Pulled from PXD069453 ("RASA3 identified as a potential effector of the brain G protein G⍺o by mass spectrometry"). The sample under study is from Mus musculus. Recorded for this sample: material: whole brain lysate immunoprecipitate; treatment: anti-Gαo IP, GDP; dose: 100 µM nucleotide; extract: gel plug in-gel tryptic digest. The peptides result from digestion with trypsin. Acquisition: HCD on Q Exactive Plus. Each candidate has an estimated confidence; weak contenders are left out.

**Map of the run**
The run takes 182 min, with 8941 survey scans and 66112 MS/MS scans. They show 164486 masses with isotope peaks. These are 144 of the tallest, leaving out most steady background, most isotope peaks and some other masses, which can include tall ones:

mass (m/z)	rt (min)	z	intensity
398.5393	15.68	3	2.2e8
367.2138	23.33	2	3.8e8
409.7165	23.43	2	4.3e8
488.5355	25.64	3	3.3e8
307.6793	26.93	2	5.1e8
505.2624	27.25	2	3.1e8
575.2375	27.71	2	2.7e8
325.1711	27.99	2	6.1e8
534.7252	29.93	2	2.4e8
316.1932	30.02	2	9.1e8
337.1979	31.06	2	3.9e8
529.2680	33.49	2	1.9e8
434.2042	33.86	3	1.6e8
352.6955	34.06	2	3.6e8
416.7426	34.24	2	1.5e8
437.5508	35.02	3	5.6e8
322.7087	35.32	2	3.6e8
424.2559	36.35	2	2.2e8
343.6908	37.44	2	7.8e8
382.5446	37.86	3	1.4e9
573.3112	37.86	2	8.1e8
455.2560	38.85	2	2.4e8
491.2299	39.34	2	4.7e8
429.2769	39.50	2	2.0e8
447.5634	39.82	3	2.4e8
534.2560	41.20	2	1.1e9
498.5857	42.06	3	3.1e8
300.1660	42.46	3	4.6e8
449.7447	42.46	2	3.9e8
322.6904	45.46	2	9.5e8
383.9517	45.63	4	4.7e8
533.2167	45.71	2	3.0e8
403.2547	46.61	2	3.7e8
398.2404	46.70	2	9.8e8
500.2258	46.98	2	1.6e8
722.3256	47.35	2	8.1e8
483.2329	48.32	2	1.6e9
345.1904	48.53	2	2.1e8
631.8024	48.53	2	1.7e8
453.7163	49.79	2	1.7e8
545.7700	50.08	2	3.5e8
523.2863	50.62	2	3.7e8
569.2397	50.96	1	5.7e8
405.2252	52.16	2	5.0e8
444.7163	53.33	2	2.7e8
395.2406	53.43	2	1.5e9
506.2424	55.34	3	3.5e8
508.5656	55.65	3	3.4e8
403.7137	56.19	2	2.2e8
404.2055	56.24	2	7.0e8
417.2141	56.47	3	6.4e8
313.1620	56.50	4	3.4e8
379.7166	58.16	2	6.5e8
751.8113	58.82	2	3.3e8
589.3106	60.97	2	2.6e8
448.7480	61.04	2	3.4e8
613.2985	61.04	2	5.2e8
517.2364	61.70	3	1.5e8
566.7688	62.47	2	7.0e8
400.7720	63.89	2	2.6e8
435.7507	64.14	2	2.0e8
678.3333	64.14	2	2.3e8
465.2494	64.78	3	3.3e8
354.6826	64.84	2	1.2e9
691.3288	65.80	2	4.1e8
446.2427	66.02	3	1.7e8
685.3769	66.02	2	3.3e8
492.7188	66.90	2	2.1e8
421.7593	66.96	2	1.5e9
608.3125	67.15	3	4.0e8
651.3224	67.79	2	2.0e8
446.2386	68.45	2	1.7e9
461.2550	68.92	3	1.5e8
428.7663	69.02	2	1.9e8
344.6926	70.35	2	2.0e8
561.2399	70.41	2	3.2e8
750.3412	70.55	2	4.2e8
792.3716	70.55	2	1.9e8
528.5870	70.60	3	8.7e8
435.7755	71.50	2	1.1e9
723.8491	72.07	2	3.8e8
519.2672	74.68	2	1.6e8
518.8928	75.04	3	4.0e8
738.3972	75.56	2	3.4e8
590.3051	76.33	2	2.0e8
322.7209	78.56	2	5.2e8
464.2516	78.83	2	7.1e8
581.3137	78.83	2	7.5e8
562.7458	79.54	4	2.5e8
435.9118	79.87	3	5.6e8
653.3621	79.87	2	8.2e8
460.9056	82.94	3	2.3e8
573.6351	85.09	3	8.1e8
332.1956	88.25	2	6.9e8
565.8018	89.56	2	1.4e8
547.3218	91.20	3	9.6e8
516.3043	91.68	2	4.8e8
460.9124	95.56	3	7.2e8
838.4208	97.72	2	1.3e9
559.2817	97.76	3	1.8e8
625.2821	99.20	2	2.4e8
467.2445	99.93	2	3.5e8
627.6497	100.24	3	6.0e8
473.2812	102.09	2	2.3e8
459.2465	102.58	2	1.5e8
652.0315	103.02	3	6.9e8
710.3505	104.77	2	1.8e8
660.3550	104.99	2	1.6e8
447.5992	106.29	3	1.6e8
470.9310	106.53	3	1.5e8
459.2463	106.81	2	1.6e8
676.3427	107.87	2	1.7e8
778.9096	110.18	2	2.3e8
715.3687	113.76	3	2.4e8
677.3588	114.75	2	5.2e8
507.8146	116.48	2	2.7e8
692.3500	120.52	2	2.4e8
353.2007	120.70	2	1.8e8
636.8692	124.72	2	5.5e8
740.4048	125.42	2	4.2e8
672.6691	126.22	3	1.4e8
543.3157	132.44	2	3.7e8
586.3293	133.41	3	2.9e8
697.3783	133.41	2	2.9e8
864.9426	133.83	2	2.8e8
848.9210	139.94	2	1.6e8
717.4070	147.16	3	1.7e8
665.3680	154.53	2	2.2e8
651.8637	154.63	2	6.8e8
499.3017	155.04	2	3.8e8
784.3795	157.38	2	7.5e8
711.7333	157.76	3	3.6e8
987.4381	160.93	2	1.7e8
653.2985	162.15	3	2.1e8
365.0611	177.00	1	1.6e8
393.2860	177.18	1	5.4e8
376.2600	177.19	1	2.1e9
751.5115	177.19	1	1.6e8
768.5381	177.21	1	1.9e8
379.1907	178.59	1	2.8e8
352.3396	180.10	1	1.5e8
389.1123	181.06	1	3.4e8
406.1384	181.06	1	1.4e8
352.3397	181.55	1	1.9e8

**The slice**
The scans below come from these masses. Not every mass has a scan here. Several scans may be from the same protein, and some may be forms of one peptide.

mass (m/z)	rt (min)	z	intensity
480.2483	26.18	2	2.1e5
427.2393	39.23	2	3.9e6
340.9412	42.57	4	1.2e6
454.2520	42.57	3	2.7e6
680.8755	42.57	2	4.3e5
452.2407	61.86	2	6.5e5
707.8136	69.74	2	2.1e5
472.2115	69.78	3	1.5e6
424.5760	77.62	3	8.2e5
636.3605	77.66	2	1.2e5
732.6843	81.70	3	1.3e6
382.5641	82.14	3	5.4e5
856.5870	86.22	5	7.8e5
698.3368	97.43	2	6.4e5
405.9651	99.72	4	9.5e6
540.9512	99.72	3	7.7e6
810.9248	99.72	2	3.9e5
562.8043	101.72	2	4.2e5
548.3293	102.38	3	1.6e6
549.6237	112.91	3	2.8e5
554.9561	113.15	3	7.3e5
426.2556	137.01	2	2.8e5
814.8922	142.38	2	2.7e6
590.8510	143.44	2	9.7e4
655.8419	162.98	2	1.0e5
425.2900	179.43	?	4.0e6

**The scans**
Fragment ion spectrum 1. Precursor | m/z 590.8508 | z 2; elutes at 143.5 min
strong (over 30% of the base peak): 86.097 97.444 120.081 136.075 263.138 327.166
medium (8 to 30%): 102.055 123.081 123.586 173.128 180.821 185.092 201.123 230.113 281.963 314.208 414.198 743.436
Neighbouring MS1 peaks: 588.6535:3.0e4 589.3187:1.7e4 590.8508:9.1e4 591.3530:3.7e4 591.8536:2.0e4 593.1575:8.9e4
Assigned peaks: y2 +PN at 230.113; y3 +P at 327.166; y4 +S at 414.198; b2 +SL at 201.123; b3 +L at 314.208; a2 at 173.128; internal SP at 185.092; imm. L/I at 86.097
Best match: SLLLVLQSPPN [secure, 99%]

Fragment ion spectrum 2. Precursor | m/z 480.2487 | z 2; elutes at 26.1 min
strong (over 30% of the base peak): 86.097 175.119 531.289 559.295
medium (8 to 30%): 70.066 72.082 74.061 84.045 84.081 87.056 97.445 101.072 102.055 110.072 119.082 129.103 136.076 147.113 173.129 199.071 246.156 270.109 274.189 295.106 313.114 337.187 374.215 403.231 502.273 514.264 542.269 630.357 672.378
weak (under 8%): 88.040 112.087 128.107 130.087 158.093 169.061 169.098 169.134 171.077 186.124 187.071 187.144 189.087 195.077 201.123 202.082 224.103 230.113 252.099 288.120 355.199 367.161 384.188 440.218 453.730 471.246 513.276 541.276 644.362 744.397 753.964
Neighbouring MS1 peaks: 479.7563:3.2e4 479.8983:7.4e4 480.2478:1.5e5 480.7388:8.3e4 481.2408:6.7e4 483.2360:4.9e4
Assigned peaks: y1 +R at 175.119; y2 +A at 246.156; y3 +Q at 374.215; y4 +Q at 502.273; y5 +G at 559.295; y6 +L at 672.378; b2 +EG at 187.071; b3 +T at 288.120; y1-NH3 at 158.093; y5-NH3 at 542.269; b2-H2O at 169.061; b3-H2O at 270.109; b5-H2O at 440.218; a1 at 102.055; p-H2O²⁺ at 471.246; imm. T at 74.061; imm. E-H2O at 84.045; imm. L/I at 86.097; imm. Q at 101.072; imm. R-NH3 at 112.087
Best match: EGTLGQQAR [secure, 99%]

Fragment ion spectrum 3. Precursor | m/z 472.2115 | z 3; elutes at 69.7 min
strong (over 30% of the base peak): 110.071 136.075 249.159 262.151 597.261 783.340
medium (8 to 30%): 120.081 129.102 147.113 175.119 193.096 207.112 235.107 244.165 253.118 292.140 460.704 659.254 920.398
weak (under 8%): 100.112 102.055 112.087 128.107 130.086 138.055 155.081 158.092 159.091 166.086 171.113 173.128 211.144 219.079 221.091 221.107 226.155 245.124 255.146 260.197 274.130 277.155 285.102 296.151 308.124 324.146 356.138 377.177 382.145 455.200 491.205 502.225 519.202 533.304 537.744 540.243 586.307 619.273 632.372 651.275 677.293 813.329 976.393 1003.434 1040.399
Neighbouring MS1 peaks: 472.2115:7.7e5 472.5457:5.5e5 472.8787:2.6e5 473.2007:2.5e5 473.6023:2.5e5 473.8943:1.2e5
Assigned peaks: y1 +R at 175.119; y2 +S at 262.151; y3 +D at 377.177; y4 +Y at 540.243; y5 +G at 597.261; y6 +W at 783.340; y7 +H at 920.398; y7²⁺ at 460.704; y10²⁺ +YAM(ox) at 651.275; b2 +IY at 277.155; y1-NH3 at 158.092; y2-NH3 at 245.124; y8-CH4SO at 1003.434; y10-CH4SO²⁺ at 619.273; a2 at 249.159; internal GY-CO at 193.096; internal YA-CO at 207.112; internal AM(ox) at 219.079; internal GY at 221.091; internal YA at 235.107; internal M(ox)H at 285.102; internal HW-CO at 296.151; internal HW at 324.146; internal AM(ox)H at 356.138; internal YAM(ox) at 382.145; internal YAM(ox)H at 519.202; imm. H at 110.071; imm. R-NH3 at 112.087; imm. Y at 136.075; imm. W at 159.091
Best match: IYAM(ox)HWGYDSR [secure, 99%]

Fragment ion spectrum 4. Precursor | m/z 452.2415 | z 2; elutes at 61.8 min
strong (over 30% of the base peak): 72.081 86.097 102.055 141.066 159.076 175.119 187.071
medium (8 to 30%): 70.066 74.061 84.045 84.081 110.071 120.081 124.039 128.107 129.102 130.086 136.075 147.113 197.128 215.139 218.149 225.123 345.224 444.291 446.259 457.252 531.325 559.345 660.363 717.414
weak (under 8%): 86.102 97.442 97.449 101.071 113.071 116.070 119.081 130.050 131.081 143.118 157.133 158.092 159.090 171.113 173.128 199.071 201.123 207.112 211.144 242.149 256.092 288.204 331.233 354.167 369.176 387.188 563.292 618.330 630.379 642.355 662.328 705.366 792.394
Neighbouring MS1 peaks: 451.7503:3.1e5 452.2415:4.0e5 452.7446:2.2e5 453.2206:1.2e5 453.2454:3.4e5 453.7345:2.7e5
Assigned peaks: y1 +K at 147.113; y2 +A at 218.149; y3 +L at 331.233; y4 +D at 446.259; y5 +L at 559.345; y6 +A at 630.379; y7 +S at 717.414; b2 +GE at 187.071; y1-H2O at 129.102; y1-NH3 at 130.086; y2-NH3 at 201.123; b3-H2O at 256.092; a2 at 159.076; internal SALD at 387.188; imm. E-H2O at 84.045; imm. K-NH3 at 84.081; imm. L/I at 86.097; imm. E at 102.055
Best match: GESALDLAK [secure, 99%]

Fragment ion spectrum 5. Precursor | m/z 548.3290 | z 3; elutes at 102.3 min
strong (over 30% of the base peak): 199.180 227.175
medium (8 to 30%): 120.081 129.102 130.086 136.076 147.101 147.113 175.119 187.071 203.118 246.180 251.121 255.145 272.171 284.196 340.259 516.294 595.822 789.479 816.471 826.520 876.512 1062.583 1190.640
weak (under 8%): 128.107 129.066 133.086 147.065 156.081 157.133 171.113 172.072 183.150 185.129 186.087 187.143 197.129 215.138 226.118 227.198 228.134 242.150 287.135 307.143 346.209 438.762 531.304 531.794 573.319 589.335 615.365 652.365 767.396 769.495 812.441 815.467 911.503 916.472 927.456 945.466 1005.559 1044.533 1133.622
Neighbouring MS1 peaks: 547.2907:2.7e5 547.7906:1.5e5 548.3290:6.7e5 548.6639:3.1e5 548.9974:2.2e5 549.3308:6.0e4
Assigned peaks: y1 +R at 175.119; y9 at 1190.640; y9²⁺ at 595.822; y10²⁺ +I at 652.365; b2 +LL at 227.175; b3 +I at 340.259; y8-H2O at 1044.533; a2 at 199.180
Best match: LLIIKWC(cam)ILESVR [probable, 90%]

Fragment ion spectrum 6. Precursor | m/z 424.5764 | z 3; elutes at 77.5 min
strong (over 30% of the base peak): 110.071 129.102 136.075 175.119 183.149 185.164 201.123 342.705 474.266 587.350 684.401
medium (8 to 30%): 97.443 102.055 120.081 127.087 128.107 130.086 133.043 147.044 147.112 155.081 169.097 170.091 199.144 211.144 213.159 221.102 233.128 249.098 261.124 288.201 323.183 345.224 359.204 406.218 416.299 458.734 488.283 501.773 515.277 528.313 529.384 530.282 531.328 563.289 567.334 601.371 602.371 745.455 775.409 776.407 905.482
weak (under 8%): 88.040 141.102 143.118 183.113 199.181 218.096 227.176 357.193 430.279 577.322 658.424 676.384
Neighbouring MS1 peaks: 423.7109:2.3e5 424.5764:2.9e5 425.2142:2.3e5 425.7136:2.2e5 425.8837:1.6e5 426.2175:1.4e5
Assigned peaks: y1 +R at 175.119; y3 +LK at 416.299; y4 +I at 529.384; y5 +E at 658.424; y6 +S at 745.455; y7 +C(cam) at 905.482; y8²⁺ +P at 501.773; y9²⁺ +G at 530.282; b2 +VL at 213.159; a2 at 185.164; imm. E at 102.055; imm. C(cam) at 133.043
Best match: VLGPC(cam)SEILKR [secure, 98%]

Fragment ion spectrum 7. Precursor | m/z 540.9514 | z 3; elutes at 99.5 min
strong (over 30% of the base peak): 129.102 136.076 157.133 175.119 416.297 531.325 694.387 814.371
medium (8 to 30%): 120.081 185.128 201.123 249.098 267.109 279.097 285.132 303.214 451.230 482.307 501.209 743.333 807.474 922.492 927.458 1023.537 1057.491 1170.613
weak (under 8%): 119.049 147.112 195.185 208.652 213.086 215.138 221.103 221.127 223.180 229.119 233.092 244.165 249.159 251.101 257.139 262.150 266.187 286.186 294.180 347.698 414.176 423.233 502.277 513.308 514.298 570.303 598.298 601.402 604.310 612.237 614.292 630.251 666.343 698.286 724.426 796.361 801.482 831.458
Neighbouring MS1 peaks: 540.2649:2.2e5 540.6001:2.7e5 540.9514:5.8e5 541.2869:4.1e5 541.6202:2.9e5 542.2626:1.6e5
Assigned peaks: y1 +R at 175.119; y2 +K at 303.214; y3 +I at 416.297; y3²⁺ at 208.652; y4 +D at 531.325; y5 +Y at 694.387; y5²⁺ at 347.698; y6 +L at 807.474; y7 +D at 922.492; y8 +T at 1023.537; y9 +F at 1170.613; b2 +AL at 185.128; b4 +EH at 451.230; b5 +F at 598.298; b7 +TD at 814.371; b8 +L at 927.458; y2-NH3 at 286.186; y4-H2O at 513.308; y4-NH3 at 514.298; b7-H2O at 796.361; a2 at 157.133; a4 at 423.233; a5 at 570.303; internal DL-CO at 201.123; internal DL at 229.119; internal EH-H2O at 249.098; internal YD-CO at 251.101; internal HF-CO at 257.139; internal EH at 267.109; internal YD at 279.097; internal HF at 285.132; internal EHF at 414.176; internal HFTD at 501.209; imm. F at 120.081; imm. Y at 136.076
Best match: ALEHFTDLYDIKR [secure, 99%]

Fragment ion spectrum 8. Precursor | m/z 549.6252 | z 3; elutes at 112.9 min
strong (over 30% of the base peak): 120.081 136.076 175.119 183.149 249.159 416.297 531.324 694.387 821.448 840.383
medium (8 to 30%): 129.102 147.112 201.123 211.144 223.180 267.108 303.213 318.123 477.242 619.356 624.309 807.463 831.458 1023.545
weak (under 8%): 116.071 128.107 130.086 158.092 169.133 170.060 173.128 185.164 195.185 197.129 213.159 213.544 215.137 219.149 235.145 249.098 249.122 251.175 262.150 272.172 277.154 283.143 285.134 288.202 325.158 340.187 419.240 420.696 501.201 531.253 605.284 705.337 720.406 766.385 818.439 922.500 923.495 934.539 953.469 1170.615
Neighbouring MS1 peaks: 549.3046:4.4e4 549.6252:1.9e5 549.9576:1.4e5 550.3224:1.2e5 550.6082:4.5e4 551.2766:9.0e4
Compared with scan 7, this peptide measures about 26.02 Da heavier. Recurring here: scan 7's y2, y3, y4, y5, y6, y7, y8 and y9. Shifted by that mass: that scan's b2 to 211.144, b4 to 477.242, b5 to 624.309, b7 to 840.383, b8 to 953.469.
Assigned peaks: y1 +R at 175.119; y2 +K at 303.213; y3 +I at 416.297; y4 +D at 531.324; y5 +Y at 694.387; y6 +L at 807.463; y7 +D at 922.500; y8 +T at 1023.545; y9 +F at 1170.615; b2 +(+26)-AL at 211.144; b3 +E at 340.187; b4 +H at 477.242; b5 +F at 624.309; b7 +TD at 840.383; b7²⁺ at 420.696; b8 +L at 953.469; y1-NH3 at 158.092; a2 at 183.149; internal EH-H2O at 249.098; internal FT at 249.122; internal LY-CO at 249.159; internal EH at 267.108; internal LY at 277.154; internal HF at 285.134; imm. F at 120.081; imm. Y at 136.076; y7 isotope at 923.495
Best match: (+26)-ALEHFTDLYDIKR [probable, 85%]

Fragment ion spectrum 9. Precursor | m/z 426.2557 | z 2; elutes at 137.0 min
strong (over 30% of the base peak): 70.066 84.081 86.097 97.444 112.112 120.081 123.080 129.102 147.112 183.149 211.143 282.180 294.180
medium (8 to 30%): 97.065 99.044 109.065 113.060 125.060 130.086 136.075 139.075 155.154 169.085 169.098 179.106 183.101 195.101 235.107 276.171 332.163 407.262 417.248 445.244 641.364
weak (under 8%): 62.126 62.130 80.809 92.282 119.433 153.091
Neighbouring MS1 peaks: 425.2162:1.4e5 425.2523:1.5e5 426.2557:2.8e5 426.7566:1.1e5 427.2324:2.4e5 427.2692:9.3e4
Assigned peaks: y1 +K at 147.112; y2 +F at 294.180; y3 +L at 407.262; y5 +AY at 641.364; b2 +(+26)-IA at 211.143; b3 +A at 282.180; b4 +Y at 445.244; y1-H2O at 129.102; y1-NH3 at 130.086; y2-H2O at 276.171; a1 at 112.112; a2 at 183.149; p-H2O²⁺ at 417.248; internal AY at 235.107; imm. K-NH3 at 84.081; imm. L/I at 86.097; imm. F at 120.081; imm. Y at 136.075
Best match: (+26)-IAAYLFK [probable, 90%]

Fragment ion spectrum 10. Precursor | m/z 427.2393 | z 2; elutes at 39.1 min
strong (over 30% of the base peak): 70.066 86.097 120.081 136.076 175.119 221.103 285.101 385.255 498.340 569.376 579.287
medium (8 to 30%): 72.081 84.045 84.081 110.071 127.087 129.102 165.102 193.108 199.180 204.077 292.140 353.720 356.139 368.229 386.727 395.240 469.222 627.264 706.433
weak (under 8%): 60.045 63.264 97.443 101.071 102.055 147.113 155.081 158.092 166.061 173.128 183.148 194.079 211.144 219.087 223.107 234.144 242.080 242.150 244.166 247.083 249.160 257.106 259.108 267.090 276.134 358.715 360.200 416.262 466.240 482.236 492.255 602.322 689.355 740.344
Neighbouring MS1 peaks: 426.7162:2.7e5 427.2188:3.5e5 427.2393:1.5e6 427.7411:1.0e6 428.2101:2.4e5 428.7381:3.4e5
Assigned peaks: y1 +R at 175.119; y3 +PL at 385.255; y4 +I at 498.340; y5 +A at 569.376; y6 +H at 706.433; y6²⁺ at 353.720; b2 +M(ox)H at 285.101; b3 +A at 356.139; b4 +I at 469.222; y1-NH3 at 158.092; y3-NH3 at 368.229; b2-CH4SO at 221.103; b2-H2O at 267.090; b3-CH4SO at 292.140; a2 at 257.106; p-CH4SO²⁺ at 395.240; internal IP-CO at 183.148; internal IP at 211.144; imm. P at 70.066; imm. L/I at 86.097; imm. H at 110.071
Best match: M(ox)HAIPLR [secure, 99%]

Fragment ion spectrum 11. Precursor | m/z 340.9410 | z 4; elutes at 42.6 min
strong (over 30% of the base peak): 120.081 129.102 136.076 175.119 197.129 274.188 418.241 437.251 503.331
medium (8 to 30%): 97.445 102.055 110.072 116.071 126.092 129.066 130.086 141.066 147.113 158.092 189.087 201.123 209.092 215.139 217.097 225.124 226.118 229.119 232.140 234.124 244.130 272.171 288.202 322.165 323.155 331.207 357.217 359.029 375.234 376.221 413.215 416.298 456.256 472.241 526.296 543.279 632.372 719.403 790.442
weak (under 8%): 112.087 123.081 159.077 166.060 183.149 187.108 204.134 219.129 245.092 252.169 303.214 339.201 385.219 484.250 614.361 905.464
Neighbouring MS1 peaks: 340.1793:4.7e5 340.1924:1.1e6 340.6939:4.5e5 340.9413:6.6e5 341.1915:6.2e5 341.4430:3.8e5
Assigned peaks: y1 +K at 147.113; y2 +R at 303.214; y3 +L at 416.298; y4 +S at 503.331; y4²⁺ at 252.169; y5 +E at 632.372; y6 +S at 719.403; y7 +A at 790.442; y8 +D at 905.464; y1-H2O at 129.102; y1-NH3 at 130.086; y5-H2O at 614.361; a2 at 187.108; imm. E at 102.055; imm. R-NH3 at 112.087
Best match: VDKLDASESLRK [probable, 90%]

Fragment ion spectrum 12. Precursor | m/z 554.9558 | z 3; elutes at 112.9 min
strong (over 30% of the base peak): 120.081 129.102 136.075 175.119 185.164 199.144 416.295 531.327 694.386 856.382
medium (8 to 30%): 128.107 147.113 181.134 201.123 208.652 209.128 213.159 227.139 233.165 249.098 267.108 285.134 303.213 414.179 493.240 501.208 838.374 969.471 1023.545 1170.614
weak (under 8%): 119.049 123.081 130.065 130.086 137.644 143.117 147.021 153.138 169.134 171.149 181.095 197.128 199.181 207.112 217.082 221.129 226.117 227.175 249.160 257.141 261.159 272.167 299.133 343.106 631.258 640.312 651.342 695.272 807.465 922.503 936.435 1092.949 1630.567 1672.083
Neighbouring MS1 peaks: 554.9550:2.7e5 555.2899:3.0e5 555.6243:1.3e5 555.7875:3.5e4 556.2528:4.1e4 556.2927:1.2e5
Compared with scan 7, this peptide measures about 42.01 Da heavier. Shared peaks include that scan's y3, y3²⁺, y4, y5, y6, y7, y8 and y9. Shifted by that mass: that scan's b2 to 227.139, b4 to 493.240, b5 to 640.312, b7 to 856.382, b8 to 969.471.
Assigned peaks: y1 +R at 175.119; y2 +K at 303.213; y3 +I at 416.295; y3²⁺ at 208.652; y4 +D at 531.327; y5 +Y at 694.386; y6 +L at 807.465; y7 +D at 922.503; y8 +T at 1023.545; y9 +F at 1170.614; b2 +(ac)-AL at 227.139; b4 +EH at 493.240; b5 +F at 640.312; b7 +TD at 856.382; b8 +L at 969.471; b2-H2O at 209.128; b7-H2O at 838.374; a2 at 199.144; internal TD at 217.082; internal EH-H2O at 249.098; internal HF-CO at 257.141; internal EH at 267.108; internal HF at 285.134; internal EHF at 414.179; internal HFTD at 501.208; imm. F at 120.081; imm. Y at 136.075
Best match: (ac)-ALEHFTDLYDIKR [probable, 85%]

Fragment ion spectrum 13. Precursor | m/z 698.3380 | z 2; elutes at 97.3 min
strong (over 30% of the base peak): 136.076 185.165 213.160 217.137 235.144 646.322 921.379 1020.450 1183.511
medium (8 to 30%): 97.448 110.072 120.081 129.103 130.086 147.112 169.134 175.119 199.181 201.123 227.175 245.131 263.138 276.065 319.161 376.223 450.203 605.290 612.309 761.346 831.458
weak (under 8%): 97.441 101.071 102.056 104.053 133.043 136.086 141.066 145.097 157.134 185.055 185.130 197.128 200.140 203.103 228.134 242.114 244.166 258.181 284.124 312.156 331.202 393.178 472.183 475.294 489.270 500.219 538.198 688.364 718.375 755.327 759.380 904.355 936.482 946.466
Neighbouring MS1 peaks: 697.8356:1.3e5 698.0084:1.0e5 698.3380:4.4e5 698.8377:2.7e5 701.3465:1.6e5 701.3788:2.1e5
Assigned peaks: y1 +K at 147.112; y3 +GD at 319.161; y4 +M at 450.203; y6 +PV at 646.322; y7 +D at 761.346; y8 +C(cam) at 921.379; y9 +V at 1020.450; y10 +Y at 1183.511; b2 +LV at 213.160; b3 +Y at 376.223; b4 +V at 475.294; b8 at 946.466; y1-H2O at 129.103; y1-NH3 at 130.086; y8-NH3 at 904.355; a2 at 185.165; internal PV-CO at 169.134; internal PV at 197.128; internal VY-CO at 235.144; internal VY at 263.138; internal C(cam)D at 276.065; internal DPV at 312.156; internal VC(cam)DP at 472.183; internal PVMGD at 500.219; internal YVC(cam)D at 538.198; imm. M at 104.053; imm. C(cam) at 133.043; imm. Y at 136.076
Best match: LVYVC(cam)DPVMGDK [secure, 99%]

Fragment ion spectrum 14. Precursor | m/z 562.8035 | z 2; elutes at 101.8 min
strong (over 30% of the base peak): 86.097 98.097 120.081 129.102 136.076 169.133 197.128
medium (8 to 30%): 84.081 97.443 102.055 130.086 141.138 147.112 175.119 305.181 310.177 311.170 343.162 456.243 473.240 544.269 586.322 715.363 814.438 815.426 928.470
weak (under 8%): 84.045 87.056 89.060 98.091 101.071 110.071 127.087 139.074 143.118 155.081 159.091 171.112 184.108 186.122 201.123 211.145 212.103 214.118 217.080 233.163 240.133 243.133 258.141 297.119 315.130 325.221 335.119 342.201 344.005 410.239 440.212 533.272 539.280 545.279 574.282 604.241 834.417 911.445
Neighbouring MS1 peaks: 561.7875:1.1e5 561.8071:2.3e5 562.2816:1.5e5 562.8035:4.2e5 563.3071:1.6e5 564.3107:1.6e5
Assigned peaks: y1 +K at 147.112; y2 +Y at 310.177; y3 +Y at 473.240; y4 +L at 586.322; y5 +E at 715.363; y6 +V at 814.438; y7 +N at 928.470; b2 +(+26)-VA at 197.128; b3 +N at 311.170; b4 +V at 410.239; b5 +E at 539.280; b7 +LY at 815.426; y1-H2O at 129.102; y1-NH3 at 130.086; y7-NH3 at 911.445; a1 at 98.097; a2 at 169.133; internal NV-CO at 186.122; internal NV at 214.118; internal EL at 243.133; internal VEL at 342.201; internal NVE at 343.162; internal NVEL at 456.243; imm. E-H2O at 84.045; imm. K-NH3 at 84.081; imm. L/I at 86.097; imm. N at 87.056; imm. E at 102.055; imm. Y at 136.076
Best match: (+26)-VANVELYYK [probable, 85%]

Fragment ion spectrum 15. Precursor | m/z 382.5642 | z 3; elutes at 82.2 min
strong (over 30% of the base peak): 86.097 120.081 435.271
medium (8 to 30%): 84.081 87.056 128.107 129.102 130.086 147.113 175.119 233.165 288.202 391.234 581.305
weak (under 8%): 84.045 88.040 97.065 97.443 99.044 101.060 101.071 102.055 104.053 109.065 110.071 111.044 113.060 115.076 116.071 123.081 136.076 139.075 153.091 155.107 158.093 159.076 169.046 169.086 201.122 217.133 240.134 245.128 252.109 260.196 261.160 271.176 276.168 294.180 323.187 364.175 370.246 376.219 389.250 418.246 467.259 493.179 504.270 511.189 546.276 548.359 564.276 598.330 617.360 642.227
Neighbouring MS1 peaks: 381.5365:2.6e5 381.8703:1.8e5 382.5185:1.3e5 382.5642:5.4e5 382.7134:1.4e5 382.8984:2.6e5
Assigned peaks: y1 +R at 175.119; y2 +L at 288.202; y3 +F at 435.271; y4 +I at 548.359; b3 +KQI at 370.246; b5 +NN at 598.330; y1-NH3 at 158.093; y2-NH3 at 271.176; y3-NH3 at 418.246; y5-NH3²⁺ at 323.187; b2-NH3 at 240.134; b2-H2O²⁺ at 120.081; b4-NH3 at 467.259; b5-NH3 at 581.305; internal IF-CO at 233.165; internal IF at 261.160; imm. Q-NH3 at 84.045; imm. K-NH3 at 84.081; imm. L/I at 86.097; imm. N at 87.056; imm. Q at 101.071
Best match: KQINNIFLR [secure, 99%]

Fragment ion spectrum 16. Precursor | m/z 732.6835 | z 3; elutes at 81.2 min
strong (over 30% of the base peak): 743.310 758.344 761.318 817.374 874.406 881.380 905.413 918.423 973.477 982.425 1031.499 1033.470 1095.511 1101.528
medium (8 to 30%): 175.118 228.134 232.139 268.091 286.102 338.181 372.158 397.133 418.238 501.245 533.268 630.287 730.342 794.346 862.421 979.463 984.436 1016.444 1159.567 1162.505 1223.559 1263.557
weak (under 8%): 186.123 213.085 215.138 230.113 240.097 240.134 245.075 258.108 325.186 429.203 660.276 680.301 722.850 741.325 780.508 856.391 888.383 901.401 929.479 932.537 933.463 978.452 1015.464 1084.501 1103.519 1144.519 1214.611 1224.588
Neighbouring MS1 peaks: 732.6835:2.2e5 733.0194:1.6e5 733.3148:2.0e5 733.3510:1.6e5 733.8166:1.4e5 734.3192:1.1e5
Assigned peaks: y1 +R at 175.118; y2 +G at 232.139; y4 +SV at 418.238; y5 +D at 533.268; y6 +M(ox) at 680.301; y7 +N at 794.346; y8 +S at 881.380; y9 +T at 982.425; y10 +I at 1095.511; y11 +Q at 1223.559; b6 at 660.276; b7 +T at 761.318; b8 +L at 874.406; b9 +V at 973.477; b10 +Q at 1101.528; b11 +I at 1214.611; y7-CH4SO at 730.342; y8-CH4SO at 817.374; y9-CH4SO at 918.423; y11-CH4SO at 1159.567; b7-H2O at 743.310; b7-H2O²⁺ at 372.158; b8-H2O at 856.391; b10-NH3 at 1084.501; internal TL at 215.138; internal VQ at 228.134
Best match: KAC(cam)NDATLVQITSNM(ox)DSVGR [secure, 99%]

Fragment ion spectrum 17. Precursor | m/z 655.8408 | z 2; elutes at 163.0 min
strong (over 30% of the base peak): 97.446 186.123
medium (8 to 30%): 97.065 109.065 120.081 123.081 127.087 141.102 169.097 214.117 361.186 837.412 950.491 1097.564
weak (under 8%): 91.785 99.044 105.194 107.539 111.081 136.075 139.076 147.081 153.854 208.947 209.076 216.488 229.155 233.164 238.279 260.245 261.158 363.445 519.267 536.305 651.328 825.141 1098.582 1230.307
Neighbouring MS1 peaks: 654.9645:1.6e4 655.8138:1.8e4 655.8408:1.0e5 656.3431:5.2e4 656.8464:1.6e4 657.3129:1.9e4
Assigned peaks: y4 at 536.305; y5 +D at 651.328; y6 +W at 837.412; y7 +I at 950.491; y8 +F at 1097.564; b2 +NV at 214.117; b3 +F at 361.186; a2 at 186.123; internal FI-CO at 233.164; internal FI at 261.158; imm. F at 120.081
Best match: NVFIWDFLEK [secure, 99%]

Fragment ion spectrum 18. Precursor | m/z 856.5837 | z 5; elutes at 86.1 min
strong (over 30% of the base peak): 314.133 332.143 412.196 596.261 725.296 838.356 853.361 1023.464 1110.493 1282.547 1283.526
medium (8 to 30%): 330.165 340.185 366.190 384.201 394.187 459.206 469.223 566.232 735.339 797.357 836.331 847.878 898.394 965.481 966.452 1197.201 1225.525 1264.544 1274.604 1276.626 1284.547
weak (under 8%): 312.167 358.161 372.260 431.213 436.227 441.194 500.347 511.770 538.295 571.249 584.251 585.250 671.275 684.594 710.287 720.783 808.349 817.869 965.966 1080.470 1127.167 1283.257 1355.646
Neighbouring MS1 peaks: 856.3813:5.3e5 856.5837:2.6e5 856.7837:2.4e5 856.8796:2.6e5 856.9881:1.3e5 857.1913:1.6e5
Assigned peaks: no assignments
Best match: none found

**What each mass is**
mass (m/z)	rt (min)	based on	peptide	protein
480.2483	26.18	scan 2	EGTLGQQAR	Fhip1b
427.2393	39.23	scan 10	M(ox)HAIPLR	Gnb4
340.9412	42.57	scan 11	VDKLDASESLRK	Cltc
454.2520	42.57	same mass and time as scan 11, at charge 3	VDKLDASESLRK	Cltc
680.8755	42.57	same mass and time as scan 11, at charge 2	VDKLDASESLRK	Cltc
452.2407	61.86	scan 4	GESALDLAK	Zdhhc17
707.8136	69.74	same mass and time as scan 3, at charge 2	IYAM(ox)HWGYDSR	Gnb4
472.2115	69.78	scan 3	IYAM(ox)HWGYDSR	Gnb4
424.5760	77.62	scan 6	VLGPC(cam)SEILKR	Prkar1b
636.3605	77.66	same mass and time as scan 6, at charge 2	VLGPC(cam)SEILKR	Prkar1b
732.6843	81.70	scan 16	KAC(cam)NDATLVQITSNM(ox)DSVGR	Gnb4
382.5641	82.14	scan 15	KQINNIFLR	Ppp2r5e (or a close relative)
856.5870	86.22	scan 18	unknown	-
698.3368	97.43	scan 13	LVYVC(cam)DPVMGDK	Pdxk
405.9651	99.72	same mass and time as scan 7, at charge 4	ALEHFTDLYDIKR	Cltc
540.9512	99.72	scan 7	ALEHFTDLYDIKR	Cltc
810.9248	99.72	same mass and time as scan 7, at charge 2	ALEHFTDLYDIKR	Cltc
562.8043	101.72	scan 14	(+26)-VANVELYYK	Cltc
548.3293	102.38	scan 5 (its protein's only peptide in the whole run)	LLIIKWC(cam)ILESVR	Cyp39a1 (rests on one peptide)
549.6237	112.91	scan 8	(+26)-ALEHFTDLYDIKR	Cltc
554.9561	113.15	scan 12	(ac)-ALEHFTDLYDIKR	Cltc
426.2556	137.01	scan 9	(+26)-IAAYLFK	Cltc
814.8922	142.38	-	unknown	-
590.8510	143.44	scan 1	SLLLVLQSPPN	Man2c1
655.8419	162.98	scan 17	NVFIWDFLEK	Dennd5a
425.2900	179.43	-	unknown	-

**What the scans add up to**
- Scans 3, 10 and 16: 3 peptides of Guanine nucleotide-binding protein subunit beta-4 (Gnb4, P29387). These scans cover residues 23-42, 58-68 and 90-96 of its 340 residues.
- Scans 7, 8, 9, 11, 12 and 14: 4 peptides of Clathrin heavy chain 1 (Cltc, Q68FD5). These scans cover residues 626-638, 1398-1406, 1510-1516 and 1610-1621 of its 1675 residues.